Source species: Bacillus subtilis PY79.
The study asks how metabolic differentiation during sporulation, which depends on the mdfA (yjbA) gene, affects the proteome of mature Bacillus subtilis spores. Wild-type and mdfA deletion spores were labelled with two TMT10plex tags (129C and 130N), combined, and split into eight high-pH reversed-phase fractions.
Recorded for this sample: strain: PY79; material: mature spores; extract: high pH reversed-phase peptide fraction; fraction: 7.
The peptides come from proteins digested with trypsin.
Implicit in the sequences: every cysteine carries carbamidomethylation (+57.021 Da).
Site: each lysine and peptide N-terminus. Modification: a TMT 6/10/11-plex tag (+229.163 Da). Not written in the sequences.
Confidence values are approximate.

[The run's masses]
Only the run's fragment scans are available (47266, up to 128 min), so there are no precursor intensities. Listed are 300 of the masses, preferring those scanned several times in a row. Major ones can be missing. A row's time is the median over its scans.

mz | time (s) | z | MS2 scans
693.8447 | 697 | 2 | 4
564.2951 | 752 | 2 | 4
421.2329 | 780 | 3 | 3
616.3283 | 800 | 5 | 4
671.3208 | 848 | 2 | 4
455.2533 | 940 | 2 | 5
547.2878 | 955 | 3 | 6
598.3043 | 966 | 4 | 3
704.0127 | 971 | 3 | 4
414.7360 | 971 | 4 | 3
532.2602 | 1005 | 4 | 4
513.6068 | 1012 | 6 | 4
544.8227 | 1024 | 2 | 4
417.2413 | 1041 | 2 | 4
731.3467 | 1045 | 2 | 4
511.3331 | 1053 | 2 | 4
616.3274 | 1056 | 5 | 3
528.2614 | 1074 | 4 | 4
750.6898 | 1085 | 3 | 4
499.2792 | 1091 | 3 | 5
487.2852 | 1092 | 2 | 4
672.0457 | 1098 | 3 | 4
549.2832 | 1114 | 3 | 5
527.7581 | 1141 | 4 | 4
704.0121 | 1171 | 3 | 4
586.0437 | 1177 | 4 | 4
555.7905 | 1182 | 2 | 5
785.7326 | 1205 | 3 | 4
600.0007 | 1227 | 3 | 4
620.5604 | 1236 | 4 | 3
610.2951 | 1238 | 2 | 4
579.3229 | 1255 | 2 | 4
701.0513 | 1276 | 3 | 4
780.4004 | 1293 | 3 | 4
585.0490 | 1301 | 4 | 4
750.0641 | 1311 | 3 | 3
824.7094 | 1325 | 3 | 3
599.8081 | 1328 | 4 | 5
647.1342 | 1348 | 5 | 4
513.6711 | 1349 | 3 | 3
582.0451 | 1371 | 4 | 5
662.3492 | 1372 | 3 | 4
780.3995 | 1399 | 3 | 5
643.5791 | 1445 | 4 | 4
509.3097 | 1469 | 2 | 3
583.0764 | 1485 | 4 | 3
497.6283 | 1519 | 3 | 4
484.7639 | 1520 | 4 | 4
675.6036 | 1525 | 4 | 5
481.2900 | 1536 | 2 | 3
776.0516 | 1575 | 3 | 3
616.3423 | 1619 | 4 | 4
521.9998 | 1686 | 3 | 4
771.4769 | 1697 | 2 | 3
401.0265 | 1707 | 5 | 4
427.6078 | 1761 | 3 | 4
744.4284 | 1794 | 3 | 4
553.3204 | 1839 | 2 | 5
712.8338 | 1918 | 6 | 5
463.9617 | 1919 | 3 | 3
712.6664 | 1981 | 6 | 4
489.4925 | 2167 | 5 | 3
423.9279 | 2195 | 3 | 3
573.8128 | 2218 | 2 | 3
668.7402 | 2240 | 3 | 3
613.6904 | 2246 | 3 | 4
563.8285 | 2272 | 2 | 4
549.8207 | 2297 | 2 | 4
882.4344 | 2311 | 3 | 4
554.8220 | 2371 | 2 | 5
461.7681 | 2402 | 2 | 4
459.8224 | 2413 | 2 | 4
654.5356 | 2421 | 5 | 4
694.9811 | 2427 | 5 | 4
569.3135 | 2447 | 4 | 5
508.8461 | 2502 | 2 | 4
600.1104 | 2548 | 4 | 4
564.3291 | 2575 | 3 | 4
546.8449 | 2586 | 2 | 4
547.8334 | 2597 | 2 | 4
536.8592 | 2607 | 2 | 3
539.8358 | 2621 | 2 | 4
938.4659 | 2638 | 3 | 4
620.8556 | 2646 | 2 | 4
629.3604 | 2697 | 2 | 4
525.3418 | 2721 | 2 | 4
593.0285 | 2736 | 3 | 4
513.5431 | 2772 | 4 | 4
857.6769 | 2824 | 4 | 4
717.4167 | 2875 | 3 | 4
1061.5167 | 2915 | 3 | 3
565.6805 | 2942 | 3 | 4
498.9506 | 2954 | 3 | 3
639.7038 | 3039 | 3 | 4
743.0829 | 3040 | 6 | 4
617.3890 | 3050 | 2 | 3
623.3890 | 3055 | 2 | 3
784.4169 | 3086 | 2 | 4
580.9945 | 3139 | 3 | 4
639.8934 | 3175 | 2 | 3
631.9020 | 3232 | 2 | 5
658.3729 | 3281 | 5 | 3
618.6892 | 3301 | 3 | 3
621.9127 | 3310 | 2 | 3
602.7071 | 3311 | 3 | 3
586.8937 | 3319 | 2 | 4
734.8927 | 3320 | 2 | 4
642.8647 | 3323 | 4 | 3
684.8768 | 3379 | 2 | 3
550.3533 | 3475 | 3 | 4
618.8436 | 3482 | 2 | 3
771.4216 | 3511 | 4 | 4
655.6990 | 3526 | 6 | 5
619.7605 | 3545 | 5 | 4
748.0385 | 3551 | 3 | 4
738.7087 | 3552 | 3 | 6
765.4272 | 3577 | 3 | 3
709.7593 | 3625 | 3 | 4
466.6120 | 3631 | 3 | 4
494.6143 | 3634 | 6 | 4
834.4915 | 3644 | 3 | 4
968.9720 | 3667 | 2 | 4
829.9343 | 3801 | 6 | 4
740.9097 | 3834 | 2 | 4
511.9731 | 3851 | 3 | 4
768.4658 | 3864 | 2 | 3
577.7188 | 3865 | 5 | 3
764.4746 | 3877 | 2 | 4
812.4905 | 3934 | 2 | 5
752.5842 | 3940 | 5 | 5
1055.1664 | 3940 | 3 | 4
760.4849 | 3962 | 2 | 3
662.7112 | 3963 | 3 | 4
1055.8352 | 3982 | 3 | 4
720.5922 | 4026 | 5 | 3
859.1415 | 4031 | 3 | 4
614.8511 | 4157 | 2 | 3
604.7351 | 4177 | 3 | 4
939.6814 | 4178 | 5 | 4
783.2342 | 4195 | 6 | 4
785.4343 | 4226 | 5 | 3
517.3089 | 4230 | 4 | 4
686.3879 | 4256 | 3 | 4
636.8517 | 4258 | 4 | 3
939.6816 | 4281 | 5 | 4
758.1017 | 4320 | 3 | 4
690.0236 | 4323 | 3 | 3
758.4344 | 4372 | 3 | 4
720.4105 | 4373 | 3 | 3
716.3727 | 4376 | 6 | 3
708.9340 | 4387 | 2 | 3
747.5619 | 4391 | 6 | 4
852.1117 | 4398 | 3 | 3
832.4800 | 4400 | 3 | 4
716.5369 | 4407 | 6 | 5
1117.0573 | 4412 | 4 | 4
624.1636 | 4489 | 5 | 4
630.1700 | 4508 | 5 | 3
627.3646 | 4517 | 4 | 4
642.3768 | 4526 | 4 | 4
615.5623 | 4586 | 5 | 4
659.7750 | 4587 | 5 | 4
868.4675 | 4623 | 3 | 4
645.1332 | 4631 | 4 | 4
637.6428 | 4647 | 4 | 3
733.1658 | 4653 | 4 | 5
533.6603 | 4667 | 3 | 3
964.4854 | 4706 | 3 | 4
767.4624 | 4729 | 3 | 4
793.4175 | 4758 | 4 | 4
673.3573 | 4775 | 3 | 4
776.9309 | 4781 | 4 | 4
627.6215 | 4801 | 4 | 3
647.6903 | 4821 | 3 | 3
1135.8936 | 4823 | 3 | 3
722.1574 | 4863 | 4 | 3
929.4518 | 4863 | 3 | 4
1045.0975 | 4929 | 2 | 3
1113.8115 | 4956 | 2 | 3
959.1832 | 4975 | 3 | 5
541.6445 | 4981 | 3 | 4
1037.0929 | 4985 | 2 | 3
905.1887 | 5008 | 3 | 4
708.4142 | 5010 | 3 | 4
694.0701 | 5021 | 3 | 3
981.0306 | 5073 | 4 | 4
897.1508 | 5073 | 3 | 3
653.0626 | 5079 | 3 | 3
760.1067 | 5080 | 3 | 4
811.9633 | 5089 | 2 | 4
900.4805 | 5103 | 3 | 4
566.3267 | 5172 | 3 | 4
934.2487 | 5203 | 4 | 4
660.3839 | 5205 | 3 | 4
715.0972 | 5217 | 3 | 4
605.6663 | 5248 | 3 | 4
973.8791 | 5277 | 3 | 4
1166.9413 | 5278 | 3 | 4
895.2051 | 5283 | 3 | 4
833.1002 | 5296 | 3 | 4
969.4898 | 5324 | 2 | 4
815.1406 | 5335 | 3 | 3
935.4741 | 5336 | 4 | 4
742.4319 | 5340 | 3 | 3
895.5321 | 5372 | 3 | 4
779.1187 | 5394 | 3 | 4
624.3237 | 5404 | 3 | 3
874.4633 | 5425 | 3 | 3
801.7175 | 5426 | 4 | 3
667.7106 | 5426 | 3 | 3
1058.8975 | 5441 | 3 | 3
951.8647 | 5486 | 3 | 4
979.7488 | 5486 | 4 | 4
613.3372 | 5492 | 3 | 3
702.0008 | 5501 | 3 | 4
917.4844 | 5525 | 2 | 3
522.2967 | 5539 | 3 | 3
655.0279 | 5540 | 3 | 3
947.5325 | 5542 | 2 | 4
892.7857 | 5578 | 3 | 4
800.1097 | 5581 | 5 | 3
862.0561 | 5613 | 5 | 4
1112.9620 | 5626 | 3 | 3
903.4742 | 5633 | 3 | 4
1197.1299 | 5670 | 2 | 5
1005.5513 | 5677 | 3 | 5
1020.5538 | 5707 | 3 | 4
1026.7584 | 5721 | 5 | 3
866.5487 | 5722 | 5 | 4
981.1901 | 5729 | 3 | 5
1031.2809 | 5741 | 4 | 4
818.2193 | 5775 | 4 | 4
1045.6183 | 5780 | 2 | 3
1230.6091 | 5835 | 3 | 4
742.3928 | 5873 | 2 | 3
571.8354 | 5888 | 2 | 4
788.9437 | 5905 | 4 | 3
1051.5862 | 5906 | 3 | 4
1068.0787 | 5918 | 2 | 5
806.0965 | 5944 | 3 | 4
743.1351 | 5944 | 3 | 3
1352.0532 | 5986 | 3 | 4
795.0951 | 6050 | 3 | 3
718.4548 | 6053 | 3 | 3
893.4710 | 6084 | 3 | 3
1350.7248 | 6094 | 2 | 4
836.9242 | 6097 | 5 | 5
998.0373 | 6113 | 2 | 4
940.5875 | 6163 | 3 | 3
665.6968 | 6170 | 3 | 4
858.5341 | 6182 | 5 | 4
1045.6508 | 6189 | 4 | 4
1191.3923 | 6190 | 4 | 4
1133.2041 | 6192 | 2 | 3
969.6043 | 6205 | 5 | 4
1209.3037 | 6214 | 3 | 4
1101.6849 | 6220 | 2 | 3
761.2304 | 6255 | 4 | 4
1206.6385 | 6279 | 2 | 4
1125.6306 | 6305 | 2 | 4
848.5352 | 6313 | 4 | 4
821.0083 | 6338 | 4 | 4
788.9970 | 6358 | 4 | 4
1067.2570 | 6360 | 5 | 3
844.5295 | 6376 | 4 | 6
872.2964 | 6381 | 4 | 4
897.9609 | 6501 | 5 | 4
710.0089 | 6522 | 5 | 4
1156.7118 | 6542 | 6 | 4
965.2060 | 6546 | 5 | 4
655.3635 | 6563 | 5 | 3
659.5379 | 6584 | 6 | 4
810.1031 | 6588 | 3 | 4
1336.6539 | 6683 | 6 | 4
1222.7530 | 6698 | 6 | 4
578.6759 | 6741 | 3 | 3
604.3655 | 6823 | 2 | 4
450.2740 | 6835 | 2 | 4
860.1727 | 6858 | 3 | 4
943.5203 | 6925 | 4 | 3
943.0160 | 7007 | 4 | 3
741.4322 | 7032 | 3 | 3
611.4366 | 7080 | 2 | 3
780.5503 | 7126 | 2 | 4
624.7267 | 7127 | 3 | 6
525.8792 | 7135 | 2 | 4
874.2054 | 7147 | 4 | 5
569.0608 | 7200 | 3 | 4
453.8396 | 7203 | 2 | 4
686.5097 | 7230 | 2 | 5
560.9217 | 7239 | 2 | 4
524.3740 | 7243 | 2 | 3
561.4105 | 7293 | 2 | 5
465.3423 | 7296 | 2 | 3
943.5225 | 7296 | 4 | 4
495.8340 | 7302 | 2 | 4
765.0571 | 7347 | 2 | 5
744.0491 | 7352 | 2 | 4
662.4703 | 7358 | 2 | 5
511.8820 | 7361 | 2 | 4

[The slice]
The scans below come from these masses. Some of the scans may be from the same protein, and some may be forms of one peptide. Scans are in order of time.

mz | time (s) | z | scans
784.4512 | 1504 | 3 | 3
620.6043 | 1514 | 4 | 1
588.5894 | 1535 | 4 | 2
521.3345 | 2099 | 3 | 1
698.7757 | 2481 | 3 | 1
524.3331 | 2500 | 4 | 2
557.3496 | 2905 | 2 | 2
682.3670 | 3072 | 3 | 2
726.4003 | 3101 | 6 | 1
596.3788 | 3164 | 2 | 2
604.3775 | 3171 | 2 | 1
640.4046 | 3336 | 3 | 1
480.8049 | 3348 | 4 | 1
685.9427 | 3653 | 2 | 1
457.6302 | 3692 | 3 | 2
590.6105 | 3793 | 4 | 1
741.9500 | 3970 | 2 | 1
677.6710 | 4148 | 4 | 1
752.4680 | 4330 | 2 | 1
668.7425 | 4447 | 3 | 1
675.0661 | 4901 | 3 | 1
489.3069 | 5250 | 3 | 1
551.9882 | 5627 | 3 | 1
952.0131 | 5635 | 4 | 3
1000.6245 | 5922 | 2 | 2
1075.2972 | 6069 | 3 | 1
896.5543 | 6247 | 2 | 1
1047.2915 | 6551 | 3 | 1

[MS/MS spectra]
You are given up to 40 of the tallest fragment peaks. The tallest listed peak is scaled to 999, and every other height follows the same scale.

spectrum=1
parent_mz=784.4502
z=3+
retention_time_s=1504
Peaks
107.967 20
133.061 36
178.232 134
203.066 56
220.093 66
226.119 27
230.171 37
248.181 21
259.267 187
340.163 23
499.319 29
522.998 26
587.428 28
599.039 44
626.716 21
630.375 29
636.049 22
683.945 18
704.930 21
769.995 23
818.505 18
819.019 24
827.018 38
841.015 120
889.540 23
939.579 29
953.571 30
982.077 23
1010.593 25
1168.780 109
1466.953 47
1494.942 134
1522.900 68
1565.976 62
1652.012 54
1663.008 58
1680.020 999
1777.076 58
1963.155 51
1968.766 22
Assignment: KHSKPTQANPQGGISN, 0.99
Source protein: Large ribosomal subunit protein uL24 (rplX, P0CI78)
Ions assigned:
133.061 y1
203.066 y2-NH3
220.093 y2
226.119 int. PQ
230.171 whole tag
340.163 int. NPQ
587.428 b1
683.945 b6^2
1168.780 b4
1466.953 a7
1494.942 b7
1565.976 b8
1663.008 b9-NH3
1680.020 b9
1777.076 b10

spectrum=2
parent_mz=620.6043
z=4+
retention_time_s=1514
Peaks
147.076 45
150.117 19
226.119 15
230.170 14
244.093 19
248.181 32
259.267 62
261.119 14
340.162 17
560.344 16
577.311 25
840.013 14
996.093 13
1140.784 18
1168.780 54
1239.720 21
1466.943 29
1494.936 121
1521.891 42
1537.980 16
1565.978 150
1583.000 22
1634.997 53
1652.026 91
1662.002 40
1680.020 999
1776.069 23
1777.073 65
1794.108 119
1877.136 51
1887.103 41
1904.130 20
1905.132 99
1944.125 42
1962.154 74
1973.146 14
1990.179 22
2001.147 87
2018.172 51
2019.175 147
Relative to scan 1, this peptide measures about 128.06 Da heavier. Shared peaks include that scan's b4, b7, b8, b9 and b10. Shifted by that mass: scan 1's y1 to 261.119 (y2 here).
Assignment: KHSKPTQANPQGGISNQ, 0.99
Source protein: Large ribosomal subunit protein uL24 (rplX, P0CI78)
Ions assigned:
147.076 y1
226.119 int. PQ
230.170 whole tag
244.093 y2-NH3
261.119 y2
340.162 int. NPQ
1140.784 a4
1168.780 b4
1466.943 a7
1494.936 b7
1537.980 a8
1565.978 b8
1652.026 a9
1662.002 b9-H2O
1680.020 b9
1777.073 b10
1877.136 a11
1905.132 b11
1962.154 b12
2001.147 b13-H2O
2019.175 b13

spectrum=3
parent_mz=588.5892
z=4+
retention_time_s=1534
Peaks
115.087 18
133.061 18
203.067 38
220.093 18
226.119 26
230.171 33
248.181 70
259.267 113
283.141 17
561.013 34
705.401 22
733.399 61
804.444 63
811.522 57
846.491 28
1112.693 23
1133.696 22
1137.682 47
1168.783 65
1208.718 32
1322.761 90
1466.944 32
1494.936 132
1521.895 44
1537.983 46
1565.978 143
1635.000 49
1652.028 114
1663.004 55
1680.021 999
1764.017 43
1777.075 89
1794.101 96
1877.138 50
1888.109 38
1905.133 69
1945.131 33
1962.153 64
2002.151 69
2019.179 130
The same neutral mass as scan 1, at another charge and at about the same time. Recurring here: that scan's b4, b7, b8, b9, b10, y1 and y2.
Assignment: KHSKPTQANPQGGISN, 0.99
Source protein: Large ribosomal subunit protein uL24 (rplX, P0CI78)
Ions assigned:
133.061 y1
203.067 y2-NH3
220.093 y2
226.119 int. PQ
230.171 whole tag
283.141 int. ANP
811.522 b3
1168.783 b4
1466.944 a7
1494.936 b7
1537.983 a8
1565.978 b8
1652.028 a9
1663.004 b9-NH3
1680.021 b9
1777.075 b10
1877.138 a11
1888.109 b11-NH3
1905.133 b11
1945.131 b12-NH3
1962.153 b12
2002.151 b13-NH3
2019.179 b13

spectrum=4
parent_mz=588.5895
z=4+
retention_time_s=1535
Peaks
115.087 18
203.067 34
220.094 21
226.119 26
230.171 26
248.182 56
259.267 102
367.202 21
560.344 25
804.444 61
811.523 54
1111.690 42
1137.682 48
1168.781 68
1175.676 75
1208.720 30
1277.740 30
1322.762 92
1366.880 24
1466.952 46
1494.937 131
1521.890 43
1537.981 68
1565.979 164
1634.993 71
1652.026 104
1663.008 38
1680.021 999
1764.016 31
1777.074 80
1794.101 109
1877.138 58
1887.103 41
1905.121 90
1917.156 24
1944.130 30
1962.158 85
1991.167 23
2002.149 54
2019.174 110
The same neutral mass as scan 1, at another charge. The peaks in common include that scan's b4, b7, b8, b9, b10 and y2.
Assignment: KHSKPTQANPQGGISN, 0.99
Source protein: Large ribosomal subunit protein uL24 (rplX, P0CI78)
Ions assigned:
203.067 y2-NH3
220.094 y2
226.119 int. PQ
230.171 whole tag
811.523 b3
1168.781 b4
1366.880 b6
1466.952 a7
1494.937 b7
1537.981 a8
1565.979 b8
1652.026 a9
1663.008 b9-NH3
1680.021 b9
1777.074 b10
1877.138 a11
1905.121 b11
1944.130 b12-H2O
1962.158 b12
2002.149 b13-NH3
2019.174 b13

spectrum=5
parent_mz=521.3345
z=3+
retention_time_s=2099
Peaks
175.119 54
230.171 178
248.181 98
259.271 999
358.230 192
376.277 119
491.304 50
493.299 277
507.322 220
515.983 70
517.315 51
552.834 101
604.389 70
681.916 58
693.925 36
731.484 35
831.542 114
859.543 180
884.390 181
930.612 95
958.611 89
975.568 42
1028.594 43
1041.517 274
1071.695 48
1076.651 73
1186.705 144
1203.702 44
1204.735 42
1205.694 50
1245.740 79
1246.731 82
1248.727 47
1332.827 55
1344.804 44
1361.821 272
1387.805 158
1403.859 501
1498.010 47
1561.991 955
Assignment: KSGQVLDK, 0.90
Source protein: Large ribosomal subunit protein uL24 (rplX, P0CI78)
Ions assigned:
230.171 whole tag
376.277 y1
491.304 y2
604.389 y3
731.484 b3
831.542 a4
859.543 b4
930.612 a5
958.611 b5
975.568 y7
1071.695 b6
1561.991 p

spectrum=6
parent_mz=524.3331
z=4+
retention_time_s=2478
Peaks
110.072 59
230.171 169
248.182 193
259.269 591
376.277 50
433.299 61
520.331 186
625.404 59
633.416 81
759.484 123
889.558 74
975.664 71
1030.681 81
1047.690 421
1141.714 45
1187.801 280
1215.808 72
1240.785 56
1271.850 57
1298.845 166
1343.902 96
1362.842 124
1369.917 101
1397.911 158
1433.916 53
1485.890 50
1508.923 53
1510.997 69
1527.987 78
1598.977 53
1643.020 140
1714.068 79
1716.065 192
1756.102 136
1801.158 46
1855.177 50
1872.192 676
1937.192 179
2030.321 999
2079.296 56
Assignment: KGDKVM(+15.99)VISGK, 0.90
Source protein: Large ribosomal subunit protein uL24 (rplX, P0CI78)
Ions assigned:
230.171 whole tag
376.277 y1
433.299 y2
520.331 y3
633.416 y4
759.484 b3
1215.808 b5
1271.850 y8-CH4SO
1298.845 b6-CH4SO
1362.842 b6
1397.911 b7-CH4SO
1510.997 b8-CH4SO

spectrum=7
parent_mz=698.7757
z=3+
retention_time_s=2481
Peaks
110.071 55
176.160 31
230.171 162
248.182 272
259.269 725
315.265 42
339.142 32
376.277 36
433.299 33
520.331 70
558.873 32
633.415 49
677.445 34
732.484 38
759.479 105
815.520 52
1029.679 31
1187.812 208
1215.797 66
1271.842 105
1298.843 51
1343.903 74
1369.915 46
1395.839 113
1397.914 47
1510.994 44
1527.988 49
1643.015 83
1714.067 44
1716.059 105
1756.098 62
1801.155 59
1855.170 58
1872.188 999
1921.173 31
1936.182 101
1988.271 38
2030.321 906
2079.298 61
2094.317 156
Same neutral mass as scan 6, in a different charge state and at about the same time. Shared peaks include that scan's b3, b5, y1, y2, y3 and y4.
Assignment: KGDKVM(+15.99)VISGK, 0.90
Source protein: Large ribosomal subunit protein uL24 (rplX, P0CI78)
Ions assigned:
230.171 whole tag
376.277 y1
433.299 y2
520.331 y3
558.873 b4^2
633.415 y4
677.445 p-CH4SO^3
732.484 y5
759.479 b3
815.520 y6-CH4SO
1187.812 a5
1215.797 b5
1271.842 y8-CH4SO
1298.843 b6-CH4SO
1397.914 b7-CH4SO
1510.994 b8-CH4SO
2094.317 p

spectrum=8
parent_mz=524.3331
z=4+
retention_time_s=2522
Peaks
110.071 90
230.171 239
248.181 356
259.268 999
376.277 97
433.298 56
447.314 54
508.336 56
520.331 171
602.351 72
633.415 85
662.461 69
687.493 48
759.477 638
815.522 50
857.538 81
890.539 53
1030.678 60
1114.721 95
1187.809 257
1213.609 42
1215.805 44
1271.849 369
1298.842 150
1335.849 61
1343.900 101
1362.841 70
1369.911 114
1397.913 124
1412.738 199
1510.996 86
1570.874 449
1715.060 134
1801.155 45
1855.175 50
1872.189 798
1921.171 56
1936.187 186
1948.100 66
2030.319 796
Same precursor as scan 6. Recurring here: that scan's b3, b5, b6, y1, y2, y3 and y4.
Assignment: KGDKVM(+15.99)VISGK, 0.99
Source protein: Large ribosomal subunit protein uL24 (rplX, P0CI78)
Ions assigned:
230.171 whole tag
376.277 y1
433.298 y2
508.336 p-CH4SO^4
520.331 y3
633.415 y4
759.477 b3
815.522 y6-CH4SO
1187.809 a5
1215.805 b5
1271.849 y8-CH4SO
1298.842 b6-CH4SO
1335.849 y8
1362.841 b6
1397.913 b7-CH4SO
1510.996 b8-CH4SO

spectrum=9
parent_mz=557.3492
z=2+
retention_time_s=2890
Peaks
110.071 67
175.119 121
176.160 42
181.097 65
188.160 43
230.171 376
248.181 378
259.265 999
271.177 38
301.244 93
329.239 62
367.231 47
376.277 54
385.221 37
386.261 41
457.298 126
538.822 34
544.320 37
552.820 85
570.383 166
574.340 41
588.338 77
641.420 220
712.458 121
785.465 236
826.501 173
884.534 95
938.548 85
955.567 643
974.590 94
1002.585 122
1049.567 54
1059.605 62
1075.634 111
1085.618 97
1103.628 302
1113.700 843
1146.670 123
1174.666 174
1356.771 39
Assignment: VGAIAANIR, 0.99
Source protein: Large ribosomal subunit protein uL6 (rplF, P46898)
Ions assigned:
175.119 y1
230.171 whole tag
271.177 y2-NH3
301.244 a1
329.239 b1
385.221 y3-NH3
386.261 b2
457.298 b3
544.320 y5
570.383 b4
641.420 b5
712.458 b6
785.465 y8
826.501 b7
1113.700 p

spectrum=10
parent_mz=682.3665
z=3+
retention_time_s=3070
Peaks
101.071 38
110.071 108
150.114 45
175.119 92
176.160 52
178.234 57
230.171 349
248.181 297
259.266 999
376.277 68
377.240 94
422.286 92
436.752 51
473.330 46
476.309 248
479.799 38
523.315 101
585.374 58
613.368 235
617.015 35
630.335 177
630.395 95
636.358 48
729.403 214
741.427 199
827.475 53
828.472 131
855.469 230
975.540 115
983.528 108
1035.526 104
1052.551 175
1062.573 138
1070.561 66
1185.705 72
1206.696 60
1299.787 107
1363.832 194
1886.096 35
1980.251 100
Assignment: FVHQNQSFVVGVNANR, 0.99
Source protein: Sporulation-killing factor biosynthesis protein SkfC (skfC, O31425)
Ions assigned:
101.071 imm(Q)
110.071 imm(H)
175.119 y1
230.171 whole tag
377.240 b1
476.309 b2
585.374 a3
613.368 b3
630.335 y6
729.403 y7
741.427 b4
827.475 a5
828.472 y8
855.469 b5
975.540 y9
983.528 b6
1052.551 b7-H2O
1062.573 y10
1070.561 b7

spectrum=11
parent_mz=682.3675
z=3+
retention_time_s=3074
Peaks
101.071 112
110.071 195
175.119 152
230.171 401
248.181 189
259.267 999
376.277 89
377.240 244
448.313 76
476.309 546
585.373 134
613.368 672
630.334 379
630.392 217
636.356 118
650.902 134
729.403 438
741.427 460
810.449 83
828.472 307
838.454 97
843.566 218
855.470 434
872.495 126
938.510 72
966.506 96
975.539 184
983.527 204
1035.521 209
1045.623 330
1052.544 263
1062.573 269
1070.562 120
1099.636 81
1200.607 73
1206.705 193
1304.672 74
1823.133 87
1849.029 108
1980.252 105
Same precursor as scan 10 and at about the same time. The peaks in common include scan 10's b6, b7, y1, y6, y7, y8, y9 and y10.
Assignment: FVHQNQSFVVGVNANR, 0.99
Source protein: Sporulation-killing factor biosynthesis protein SkfC (skfC, O31425)
Ions assigned:
101.071 imm(Q)
110.071 imm(H)
175.119 y1
230.171 whole tag
377.240 b1
448.313 a2
476.309 b2
585.373 a3
613.368 b3
630.334 y6
729.403 y7
741.427 b4
828.472 y8
855.470 b5
966.506 b6-NH3
975.539 y9
983.527 b6
1052.544 b7-H2O
1062.573 y10
1070.562 b7
1200.607 b8-NH3
1304.672 y12

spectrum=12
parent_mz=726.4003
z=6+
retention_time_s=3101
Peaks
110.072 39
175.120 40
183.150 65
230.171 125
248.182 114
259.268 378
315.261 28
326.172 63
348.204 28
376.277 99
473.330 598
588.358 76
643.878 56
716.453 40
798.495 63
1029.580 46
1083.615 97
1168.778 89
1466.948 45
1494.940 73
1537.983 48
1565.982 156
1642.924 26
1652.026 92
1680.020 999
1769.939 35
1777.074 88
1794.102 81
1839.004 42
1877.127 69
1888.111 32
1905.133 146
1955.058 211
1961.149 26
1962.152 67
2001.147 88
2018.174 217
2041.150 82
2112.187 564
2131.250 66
Assignment: KHSKPTQANPQGGISN(+0.98)QEAPIHVSNVM(+15.99)PLDPK, 0.40; or KHSKPTQANPQGGISNQEAPIHVSN(+0.98)VM(+15.99)PLDPK, 0.25; or KHSKPTQANPQGGISNQEAPIHVSNVM(+15.99)PLDPK with an M+1 precursor, 0.10; or KHSKPTQANPQGGISNQ(+0.98)EAPIHVSNVM(+15.99)PLDPK, 0.10
The 1 Da shift has two readings: isotope or deamidation.
Source protein: Large ribosomal subunit protein uL24 (rplX, P0CI78)
Ions assigned (first sequence):
110.072 imm(H)
230.171 whole tag
326.172 int. PLD
348.204 int. PIH
376.277 y1
473.330 y2
588.358 y3
798.495 y5
1168.778 b4
1466.948 a7
1494.940 b7
1537.983 a8
1565.982 b8
1652.026 a9
1680.020 b9
1769.939 b27-NH3^2
1777.074 b10
1877.127 a11
1888.111 b11-NH3
1905.133 b11
1962.152 b12

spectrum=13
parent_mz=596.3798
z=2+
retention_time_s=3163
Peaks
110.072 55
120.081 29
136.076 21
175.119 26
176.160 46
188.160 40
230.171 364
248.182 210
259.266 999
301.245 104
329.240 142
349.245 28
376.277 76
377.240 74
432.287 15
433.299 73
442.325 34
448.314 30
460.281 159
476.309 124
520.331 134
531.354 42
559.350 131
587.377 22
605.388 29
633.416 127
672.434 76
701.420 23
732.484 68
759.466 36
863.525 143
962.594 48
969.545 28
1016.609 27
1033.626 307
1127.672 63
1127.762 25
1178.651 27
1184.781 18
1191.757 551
Relative to scan 6, this peptide measures about 902.56 Da lighter. The peaks in common include that scan's y1, y2, y3 and y4. Shifted by that mass: scan 6's b6 to 460.281 (b2 here).
Assignment: VMVISGK, 0.99
Source protein: Large ribosomal subunit protein uL24 (rplX, P0CI78)
Ions assigned:
230.171 whole tag
301.245 a1
329.240 b1
376.277 y1
432.287 a2
433.299 y2
460.281 b2
520.331 y3
531.354 a3
559.350 b3
587.377 p-H2O^2
633.416 y4
672.434 b4
732.484 y5
759.466 b5
863.525 y6
1191.757 p

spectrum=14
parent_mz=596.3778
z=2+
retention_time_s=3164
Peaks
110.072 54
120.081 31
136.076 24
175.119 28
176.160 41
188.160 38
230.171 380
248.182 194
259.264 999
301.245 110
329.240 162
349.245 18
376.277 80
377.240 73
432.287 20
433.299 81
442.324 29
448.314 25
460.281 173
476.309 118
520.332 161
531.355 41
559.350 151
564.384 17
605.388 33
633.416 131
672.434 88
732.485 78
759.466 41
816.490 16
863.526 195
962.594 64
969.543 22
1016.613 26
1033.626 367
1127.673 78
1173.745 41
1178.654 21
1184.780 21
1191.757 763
Same precursor as scan 13 and at about the same time. The peaks in common include scan 13's b4, b5, y1, y2, y3, y4, y5 and y6.
Assignment: VMVISGK, 0.99
Source protein: Large ribosomal subunit protein uL24 (rplX, P0CI78)
Ions assigned:
230.171 whole tag
301.245 a1
329.240 b1
376.277 y1
432.287 a2
433.299 y2
460.281 b2
520.332 y3
531.355 a3
559.350 b3
633.416 y4
672.434 b4
732.485 y5
759.466 b5
816.490 b6
863.526 y6
1191.757 p

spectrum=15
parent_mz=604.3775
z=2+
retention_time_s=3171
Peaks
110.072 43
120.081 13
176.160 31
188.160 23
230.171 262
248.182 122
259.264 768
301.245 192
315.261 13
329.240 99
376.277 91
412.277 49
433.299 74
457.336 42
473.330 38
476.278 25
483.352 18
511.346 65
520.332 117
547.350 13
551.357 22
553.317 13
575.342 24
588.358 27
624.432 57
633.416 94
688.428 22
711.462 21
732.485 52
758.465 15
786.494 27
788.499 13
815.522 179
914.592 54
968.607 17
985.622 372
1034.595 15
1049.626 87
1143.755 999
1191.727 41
Against scan 13, this peptide measures about 16.00 Da heavier. Recurring here: that scan's b1, y1, y2, y3, y4 and y5. Moved by the same mass: that scan's b2 to 476.278, b3 to 575.342, b4 to 688.428.
Assignment: VM(+15.99)VISGK, 0.99
Source protein: Large ribosomal subunit protein uL24 (rplX, P0CI78)
Ions assigned:
230.171 whole tag
301.245 a1
329.240 b1
376.277 y1
412.277 b2-CH4SO
433.299 y2
476.278 b2
511.346 b3-CH4SO
520.332 y3
547.350 a3
575.342 b3
624.432 b4-CH4SO
633.416 y4
688.428 b4
711.462 b5-CH4SO
732.485 y5
815.522 y6-CH4SO

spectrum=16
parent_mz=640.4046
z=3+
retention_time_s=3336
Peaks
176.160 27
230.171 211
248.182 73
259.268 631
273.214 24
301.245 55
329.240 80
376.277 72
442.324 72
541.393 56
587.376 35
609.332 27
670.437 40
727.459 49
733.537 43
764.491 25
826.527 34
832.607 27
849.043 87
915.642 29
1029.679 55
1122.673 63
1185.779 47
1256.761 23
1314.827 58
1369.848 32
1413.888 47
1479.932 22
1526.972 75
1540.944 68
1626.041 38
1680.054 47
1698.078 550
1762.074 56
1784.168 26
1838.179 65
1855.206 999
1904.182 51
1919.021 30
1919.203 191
Assignment: VLVEGVNM(+15.99)VKK, 0.90
Source protein: Large ribosomal subunit protein uL24 (rplX, P0CI78)
Ions assigned:
230.171 whole tag
301.245 a1
329.240 b1
376.277 y1
442.324 b2
541.393 b3
670.437 b4
727.459 b5
733.537 y2
826.527 b6
832.607 y3
915.642 y4-CH4SO
1122.673 b9-CH4SO
1185.779 y7-CH4SO
1314.827 y8-CH4SO
1413.888 y9-CH4SO
1479.932 b10-CH4SO
1526.972 y10-CH4SO
1919.203 p

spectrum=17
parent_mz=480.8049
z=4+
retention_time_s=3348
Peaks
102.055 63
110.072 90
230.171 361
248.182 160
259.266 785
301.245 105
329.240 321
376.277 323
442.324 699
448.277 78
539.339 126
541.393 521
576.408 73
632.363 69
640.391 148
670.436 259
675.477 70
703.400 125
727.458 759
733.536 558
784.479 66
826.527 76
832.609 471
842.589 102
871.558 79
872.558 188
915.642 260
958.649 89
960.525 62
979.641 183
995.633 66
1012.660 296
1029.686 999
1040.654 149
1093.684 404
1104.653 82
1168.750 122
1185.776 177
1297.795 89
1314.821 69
Assignment: VLVEGVNM(+15.99)VKK with an M+1 precursor, 0.99
Source protein: Large ribosomal subunit protein uL24 (rplX, P0CI78)
Ions assigned:
102.055 imm(E)
230.171 whole tag
301.245 a1
329.240 b1
376.277 y1
442.324 b2
541.393 b3
670.436 b4
727.458 b5
733.536 y2
826.527 b6
832.609 y3
915.642 y4-CH4SO
979.641 y4
1029.686 y5-CH4SO
1093.684 y5
1185.776 y7-CH4SO
1314.821 y8-CH4SO

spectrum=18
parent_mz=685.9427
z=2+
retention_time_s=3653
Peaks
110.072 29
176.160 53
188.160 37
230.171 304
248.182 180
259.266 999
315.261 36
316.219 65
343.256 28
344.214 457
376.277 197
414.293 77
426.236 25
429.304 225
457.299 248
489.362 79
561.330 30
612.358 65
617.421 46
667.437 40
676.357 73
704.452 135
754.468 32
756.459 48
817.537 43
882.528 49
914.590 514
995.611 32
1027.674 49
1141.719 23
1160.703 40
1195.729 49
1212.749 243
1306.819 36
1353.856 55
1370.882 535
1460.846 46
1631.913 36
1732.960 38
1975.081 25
Assignment: NIPLSQLK, 0.99
Source protein: Uncharacterized protein YqhL (yqhL, P54510)
Ions assigned:
230.171 whole tag
316.219 a1
344.214 b1
376.277 y1
426.236 int. PLSQ
429.304 a2
457.299 b2
489.362 y2
617.421 y3
667.437 b4
704.452 y4
754.468 b5
817.537 y5
882.528 b6
914.590 y6
995.611 b7
1027.674 y7
1370.882 p

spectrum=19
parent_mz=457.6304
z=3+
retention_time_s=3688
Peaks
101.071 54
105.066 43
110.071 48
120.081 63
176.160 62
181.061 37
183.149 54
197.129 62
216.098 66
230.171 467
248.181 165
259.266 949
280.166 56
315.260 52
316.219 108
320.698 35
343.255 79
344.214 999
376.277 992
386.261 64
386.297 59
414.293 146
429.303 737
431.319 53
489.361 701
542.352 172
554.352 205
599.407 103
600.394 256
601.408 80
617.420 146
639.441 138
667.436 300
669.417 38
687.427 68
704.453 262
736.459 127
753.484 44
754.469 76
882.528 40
The same neutral mass as scan 18, at another charge. The peaks in common include that scan's b1, b4, b5, b6, y1, y2, y3 and y4.
Assignment: NIPLSQLK, 0.99
Source protein: Uncharacterized protein YqhL (yqhL, P54510)
Ions assigned:
101.071 imm(Q)
216.098 int. SQ
230.171 whole tag
316.219 a1
344.214 b1
376.277 y1
429.303 a2
489.361 y2
554.352 b3
599.407 y3-H2O
600.394 y3-NH3
617.420 y3
639.441 a4
667.436 b4
687.427 y4-NH3
704.453 y4
736.459 b5-H2O
754.469 b5
882.528 b6

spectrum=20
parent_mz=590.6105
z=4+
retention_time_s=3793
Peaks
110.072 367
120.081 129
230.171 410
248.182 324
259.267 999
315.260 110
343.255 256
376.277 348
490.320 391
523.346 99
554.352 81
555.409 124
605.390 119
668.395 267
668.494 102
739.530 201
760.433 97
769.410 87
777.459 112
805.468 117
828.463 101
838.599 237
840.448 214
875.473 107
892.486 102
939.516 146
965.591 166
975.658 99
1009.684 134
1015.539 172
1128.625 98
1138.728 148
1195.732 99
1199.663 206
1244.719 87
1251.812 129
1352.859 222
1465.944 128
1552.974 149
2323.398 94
Assignment: IPNNHSLTLEYIKK with an M+2 precursor, 0.99
Source protein: Putative L-amino-acid oxidase YobN (yobN, O34363)
Ions assigned:
110.072 imm(H)
230.171 whole tag
315.260 a1
343.255 b1
376.277 y1
554.352 b3
668.395 b4
892.486 b6
1009.684 y4
1138.728 y5
1251.812 y6
1352.859 y7
1465.944 y8
1552.974 y9

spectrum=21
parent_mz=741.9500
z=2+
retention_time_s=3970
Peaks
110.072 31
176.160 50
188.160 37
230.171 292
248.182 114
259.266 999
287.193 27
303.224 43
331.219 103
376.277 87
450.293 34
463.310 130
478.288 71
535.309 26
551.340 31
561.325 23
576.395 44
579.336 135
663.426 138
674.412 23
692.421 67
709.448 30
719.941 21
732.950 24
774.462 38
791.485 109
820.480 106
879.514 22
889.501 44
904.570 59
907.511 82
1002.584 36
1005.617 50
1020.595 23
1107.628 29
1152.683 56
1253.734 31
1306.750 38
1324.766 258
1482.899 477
Assignment: TFTLQSISK, 0.99
Source protein: Glutaminase 2 (glsA2, O07637)
Ions assigned:
230.171 whole tag
303.224 a1
331.219 b1
376.277 y1
450.293 a2
463.310 y2
478.288 b2
551.340 a3
561.325 b3-H2O
576.395 y3
579.336 b3
663.426 y4
674.412 b4-H2O
692.421 b4
732.950 p-H2O^2
774.462 y5-NH3
791.485 y5
820.480 b5
879.514 a6
889.501 b6-H2O
904.570 y6
907.511 b6
1002.584 b7-H2O
1005.617 y7
1020.595 b7
1107.628 b8
1152.683 y8
1482.899 p

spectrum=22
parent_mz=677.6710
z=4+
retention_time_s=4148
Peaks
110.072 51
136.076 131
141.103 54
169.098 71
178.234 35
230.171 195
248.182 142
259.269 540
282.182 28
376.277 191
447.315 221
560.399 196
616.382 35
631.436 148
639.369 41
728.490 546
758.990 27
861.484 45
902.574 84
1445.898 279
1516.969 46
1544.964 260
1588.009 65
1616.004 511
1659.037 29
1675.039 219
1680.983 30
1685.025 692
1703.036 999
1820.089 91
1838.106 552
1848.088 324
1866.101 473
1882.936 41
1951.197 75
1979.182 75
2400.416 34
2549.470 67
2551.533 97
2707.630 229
Assignment: KVTDKGEVASYIPALAK with an M+1 precursor, 0.99
Source protein: Glutaminase 2 (glsA2, O07637)
Ions assigned:
136.076 imm(Y)
141.103 int. PA-CO
169.098 int. PA
230.171 whole tag
282.182 int. IPA
376.277 y1
447.315 y2
560.399 y3
631.436 y4
728.490 y5
902.574 b4
1445.898 b7
1516.969 a8
1544.964 b8
1588.009 a9
1616.004 b9
1675.039 a10
1685.025 b10-H2O
1703.036 b10
1838.106 a11
1848.088 b11-H2O
1866.101 b11
1951.197 a12
1979.182 b12

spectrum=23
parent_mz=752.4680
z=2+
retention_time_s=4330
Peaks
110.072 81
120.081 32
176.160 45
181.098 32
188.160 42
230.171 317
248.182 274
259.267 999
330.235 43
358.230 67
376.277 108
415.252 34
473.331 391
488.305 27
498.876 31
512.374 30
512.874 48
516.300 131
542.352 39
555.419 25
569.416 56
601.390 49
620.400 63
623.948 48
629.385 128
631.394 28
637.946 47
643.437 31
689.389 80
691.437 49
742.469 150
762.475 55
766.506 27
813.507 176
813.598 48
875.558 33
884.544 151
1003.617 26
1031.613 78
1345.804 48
Assignment: QGTILAAFPK, 0.99
Source protein: Large ribosomal subunit protein uL24 (rplX, P0CI78)
Ions assigned:
120.081 imm(F)
230.171 whole tag
330.235 a1
358.230 b1
376.277 y1
415.252 b2
473.331 y2
488.305 a3
516.300 b3
601.390 a4
620.400 y3
629.385 b4
691.437 y4
742.469 b5
762.475 y5
813.507 b6
875.558 y6
884.544 b7
1003.617 a8
1031.613 b8

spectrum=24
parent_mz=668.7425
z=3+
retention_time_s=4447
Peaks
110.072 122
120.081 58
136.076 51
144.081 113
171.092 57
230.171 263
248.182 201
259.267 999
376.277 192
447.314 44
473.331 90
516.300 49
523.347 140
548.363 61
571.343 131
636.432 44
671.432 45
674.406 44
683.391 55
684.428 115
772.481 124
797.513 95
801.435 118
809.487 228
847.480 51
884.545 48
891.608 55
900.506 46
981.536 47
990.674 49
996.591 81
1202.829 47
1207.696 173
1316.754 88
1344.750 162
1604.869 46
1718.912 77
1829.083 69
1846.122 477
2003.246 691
Assignment: NINLIIIGN(+0.98)NYKR, 0.55
Source protein: HTH-type transcriptional regulator IolR (iolR, P46337), if the peptide is right
Ions assigned:
136.076 imm(Y)
230.171 whole tag
571.343 b3
684.428 b4
797.513 b5
809.487 y4
981.536 y6
1207.696 y8

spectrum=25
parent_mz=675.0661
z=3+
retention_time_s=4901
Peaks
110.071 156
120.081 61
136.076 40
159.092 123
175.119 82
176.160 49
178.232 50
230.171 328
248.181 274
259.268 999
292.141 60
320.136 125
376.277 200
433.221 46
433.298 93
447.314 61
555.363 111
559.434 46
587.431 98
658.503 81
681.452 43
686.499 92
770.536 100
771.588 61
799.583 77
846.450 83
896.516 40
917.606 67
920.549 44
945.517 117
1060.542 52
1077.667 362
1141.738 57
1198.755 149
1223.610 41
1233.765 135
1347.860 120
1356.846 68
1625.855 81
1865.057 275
Assignment: KVLYDVGLVESWR with an M+1 precursor, 0.99
Source protein: Sporulation-killing factor biosynthesis protein SkfC (skfC, O31425)
Ions assigned:
136.076 imm(Y)
159.092 imm(W)
175.119 y1
230.171 whole tag
559.434 a1
587.431 b1
658.503 a2
686.499 b2
771.588 a3
799.583 b3
846.450 y7
945.517 y8
1060.542 y9
1077.667 b5
1223.610 y10
1233.765 b7

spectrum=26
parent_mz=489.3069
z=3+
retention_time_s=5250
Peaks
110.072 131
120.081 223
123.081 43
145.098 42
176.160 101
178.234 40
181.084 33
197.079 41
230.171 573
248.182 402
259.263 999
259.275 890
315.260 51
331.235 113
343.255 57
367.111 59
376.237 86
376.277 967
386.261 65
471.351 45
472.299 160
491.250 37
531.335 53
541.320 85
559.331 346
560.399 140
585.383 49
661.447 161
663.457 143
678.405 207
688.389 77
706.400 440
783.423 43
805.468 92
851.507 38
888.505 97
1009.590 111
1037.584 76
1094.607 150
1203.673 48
Assignment: LESFVTALK, 0.99
Source protein: Immunity protein WapI (wapI, Q07836)
Ions assigned:
120.081 imm(F)
230.171 whole tag
315.260 a1
343.255 b1
376.277 y1
471.351 y2-H2O
472.299 b2
531.335 a3
541.320 b3-H2O
559.331 b3
560.399 y3
661.447 y4
678.405 a4
688.389 b4-H2O
706.400 b4
805.468 b5
888.505 b6-H2O

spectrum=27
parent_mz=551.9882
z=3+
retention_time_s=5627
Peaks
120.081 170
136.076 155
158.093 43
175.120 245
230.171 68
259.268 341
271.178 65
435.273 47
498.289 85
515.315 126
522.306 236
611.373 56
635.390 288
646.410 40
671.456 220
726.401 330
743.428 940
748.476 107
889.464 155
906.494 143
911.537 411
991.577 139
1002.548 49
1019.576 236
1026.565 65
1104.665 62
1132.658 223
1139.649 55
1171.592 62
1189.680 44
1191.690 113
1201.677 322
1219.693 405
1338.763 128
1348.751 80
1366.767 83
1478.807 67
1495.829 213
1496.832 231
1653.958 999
Assignment: ERLDYLLSFIR, 0.99
Source protein: Glutaminase 2 (glsA2, O07637)
Ions assigned:
120.081 imm(F)
136.076 imm(Y)
158.093 y1-NH3
175.120 y1
230.171 whole tag
271.178 y2-NH3
435.273 y3
498.289 b2-NH3
515.315 b2
522.306 y4
611.373 b3-NH3
635.390 y5
726.401 b4-NH3
743.428 b4
748.476 y6
889.464 b5-NH3
906.494 b5
911.537 y7
991.577 a6
1002.548 b6-NH3
1019.576 b6
1026.565 y8
1104.665 a7
1132.658 b7
1139.649 y9
1191.690 a8
1201.677 b8-H2O
1219.693 b8
1338.763 a9
1348.751 b9-H2O
1366.767 b9
1653.958 p

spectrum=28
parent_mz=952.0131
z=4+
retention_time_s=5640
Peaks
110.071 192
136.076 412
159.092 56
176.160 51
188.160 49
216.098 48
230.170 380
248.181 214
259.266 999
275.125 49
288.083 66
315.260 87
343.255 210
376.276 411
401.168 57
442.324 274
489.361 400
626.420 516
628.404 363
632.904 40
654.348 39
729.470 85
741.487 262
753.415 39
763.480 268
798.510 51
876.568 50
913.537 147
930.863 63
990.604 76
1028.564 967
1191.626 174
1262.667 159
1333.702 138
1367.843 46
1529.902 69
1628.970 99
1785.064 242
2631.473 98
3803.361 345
Assignment: unknown

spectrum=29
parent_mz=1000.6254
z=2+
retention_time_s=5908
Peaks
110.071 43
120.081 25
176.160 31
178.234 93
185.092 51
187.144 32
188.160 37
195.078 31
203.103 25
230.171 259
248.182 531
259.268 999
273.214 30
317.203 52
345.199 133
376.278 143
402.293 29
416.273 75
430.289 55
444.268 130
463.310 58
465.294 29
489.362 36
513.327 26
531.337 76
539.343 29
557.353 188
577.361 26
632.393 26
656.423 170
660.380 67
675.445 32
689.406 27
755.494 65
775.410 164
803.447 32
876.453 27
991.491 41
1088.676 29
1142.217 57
Assignment: DVIVVLTNLQGQIK with an M+2 precursor, 0.98
Source protein: Cytidine deaminase (cdd, P19079)
Ions assigned:
230.171 whole tag
317.203 a1
345.199 b1
376.278 y1
416.273 a2
444.268 b2
489.362 y2
539.343 b3-H2O
557.353 b3
656.423 b4
755.494 b5

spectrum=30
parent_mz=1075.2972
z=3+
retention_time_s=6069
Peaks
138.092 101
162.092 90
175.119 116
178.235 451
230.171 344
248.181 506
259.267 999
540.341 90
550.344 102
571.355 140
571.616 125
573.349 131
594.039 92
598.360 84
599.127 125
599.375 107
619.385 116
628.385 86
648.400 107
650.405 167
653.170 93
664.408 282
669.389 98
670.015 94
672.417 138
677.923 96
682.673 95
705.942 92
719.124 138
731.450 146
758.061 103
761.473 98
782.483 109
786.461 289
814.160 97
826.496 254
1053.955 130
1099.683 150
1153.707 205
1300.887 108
Assignment: LETVNPSKPLNPM(+15.99)INAGALVVTSLIR with an M+2 precursor, 0.85
Source protein: Glutaminase 2 (glsA2, O07637)
Ions assigned:
175.119 y1
230.171 whole tag
550.344 y11^2
571.355 y5-H2O
573.349 b3
598.360 y12-H2O^2
664.408 b8^2
672.417 b4
786.461 b5
826.496 b11^2
1099.683 y11

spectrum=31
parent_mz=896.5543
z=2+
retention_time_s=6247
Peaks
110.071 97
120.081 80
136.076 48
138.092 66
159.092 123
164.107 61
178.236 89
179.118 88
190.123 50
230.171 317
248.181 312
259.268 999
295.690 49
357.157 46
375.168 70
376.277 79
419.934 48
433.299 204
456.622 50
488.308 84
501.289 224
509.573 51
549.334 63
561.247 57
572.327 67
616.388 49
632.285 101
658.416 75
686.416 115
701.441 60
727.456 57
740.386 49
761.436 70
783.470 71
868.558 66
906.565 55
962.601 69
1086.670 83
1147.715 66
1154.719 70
Assignment: not identified

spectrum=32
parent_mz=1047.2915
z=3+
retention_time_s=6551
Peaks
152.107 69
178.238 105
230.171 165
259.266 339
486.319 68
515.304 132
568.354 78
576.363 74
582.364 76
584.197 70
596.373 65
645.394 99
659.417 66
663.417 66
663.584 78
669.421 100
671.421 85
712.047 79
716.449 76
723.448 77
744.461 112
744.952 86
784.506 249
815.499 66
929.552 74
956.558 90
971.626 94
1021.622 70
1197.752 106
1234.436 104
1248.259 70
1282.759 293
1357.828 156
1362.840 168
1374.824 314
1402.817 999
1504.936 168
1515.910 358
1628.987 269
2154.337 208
Assignment: unidentified

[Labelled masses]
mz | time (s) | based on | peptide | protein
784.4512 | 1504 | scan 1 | KHSKPTQANPQGGISN | rplX
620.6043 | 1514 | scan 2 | KHSKPTQANPQGGISNQ | rplX
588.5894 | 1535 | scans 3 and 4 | KHSKPTQANPQGGISN | rplX
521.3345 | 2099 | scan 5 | KSGQVLDK | rplX
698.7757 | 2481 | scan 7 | KGDKVM(+15.99)VISGK | rplX
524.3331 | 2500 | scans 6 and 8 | KGDKVM(+15.99)VISGK | rplX
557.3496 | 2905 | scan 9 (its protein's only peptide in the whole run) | VGAIAANIR | rplF (rests on one peptide)
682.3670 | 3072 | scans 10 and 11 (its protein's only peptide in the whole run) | FVHQNQSFVVGVNANR | skfC (rests on one peptide)
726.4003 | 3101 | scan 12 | KHSKPTQANPQGGISN(+0.98)QEAPIHVSNVM(+15.99)PLDPK (uncertain) | rplX
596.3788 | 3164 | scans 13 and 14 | VMVISGK | rplX
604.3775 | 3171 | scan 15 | VM(+15.99)VISGK | rplX
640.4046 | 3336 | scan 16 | VLVEGVNM(+15.99)VKK | rplX
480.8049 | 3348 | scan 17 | VLVEGVNM(+15.99)VKK with an M+1 precursor | rplX
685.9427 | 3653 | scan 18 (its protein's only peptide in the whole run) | NIPLSQLK | yqhL (rests on one peptide)
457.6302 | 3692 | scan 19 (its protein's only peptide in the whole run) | NIPLSQLK | yqhL (rests on one peptide)
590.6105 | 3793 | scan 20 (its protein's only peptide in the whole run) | IPNNHSLTLEYIKK with an M+2 precursor | yobN (rests on one peptide)
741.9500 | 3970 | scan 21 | TFTLQSISK | glsA2
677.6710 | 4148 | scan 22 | KVTDKGEVASYIPALAK with an M+1 precursor | glsA2
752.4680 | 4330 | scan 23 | QGTILAAFPK | rplX
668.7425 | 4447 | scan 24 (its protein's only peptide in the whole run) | NINLIIIGN(+0.98)NYKR (uncertain) | iolR, if the peptide is right (rests on one peptide)
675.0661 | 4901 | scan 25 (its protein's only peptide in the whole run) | KVLYDVGLVESWR with an M+1 precursor | skfC (rests on one peptide)
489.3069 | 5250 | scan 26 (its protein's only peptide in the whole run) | LESFVTALK | wapI (rests on one peptide)
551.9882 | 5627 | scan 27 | ERLDYLLSFIR | glsA2
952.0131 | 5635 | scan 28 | not assigned | -
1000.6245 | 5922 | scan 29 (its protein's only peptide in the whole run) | DVIVVLTNLQGQIK with an M+2 precursor | cdd (rests on one peptide)
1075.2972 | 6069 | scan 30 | LETVNPSKPLNPM(+15.99)INAGALVVTSLIR with an M+2 precursor | glsA2
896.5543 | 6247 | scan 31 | not assigned | -
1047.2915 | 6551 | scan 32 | not assigned | -

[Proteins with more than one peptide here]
- Scans 1, 2, 3, 4, 5, 6, 7, 8, 12, 13, 14, 15, 16, 17 and 23: 8 peptides of Large ribosomal subunit protein uL24 (rplX, P0CI78). These scans cover residues 5-15, 20-29, 33-74 and 96-103 of its 103 residues.
- Scans 10, 11 and 25: 2 peptides of Sporulation-killing factor biosynthesis protein SkfC (skfC, O31425). These scans cover residues 84-96 and 99-114 of its 496 residues.
- Scans 21, 22, 27 and 30: 4 peptides of Glutaminase 2 (glsA2, O07637). These scans cover residues 18-34, 60-68, 103-128 and 134-144 of its 309 residues.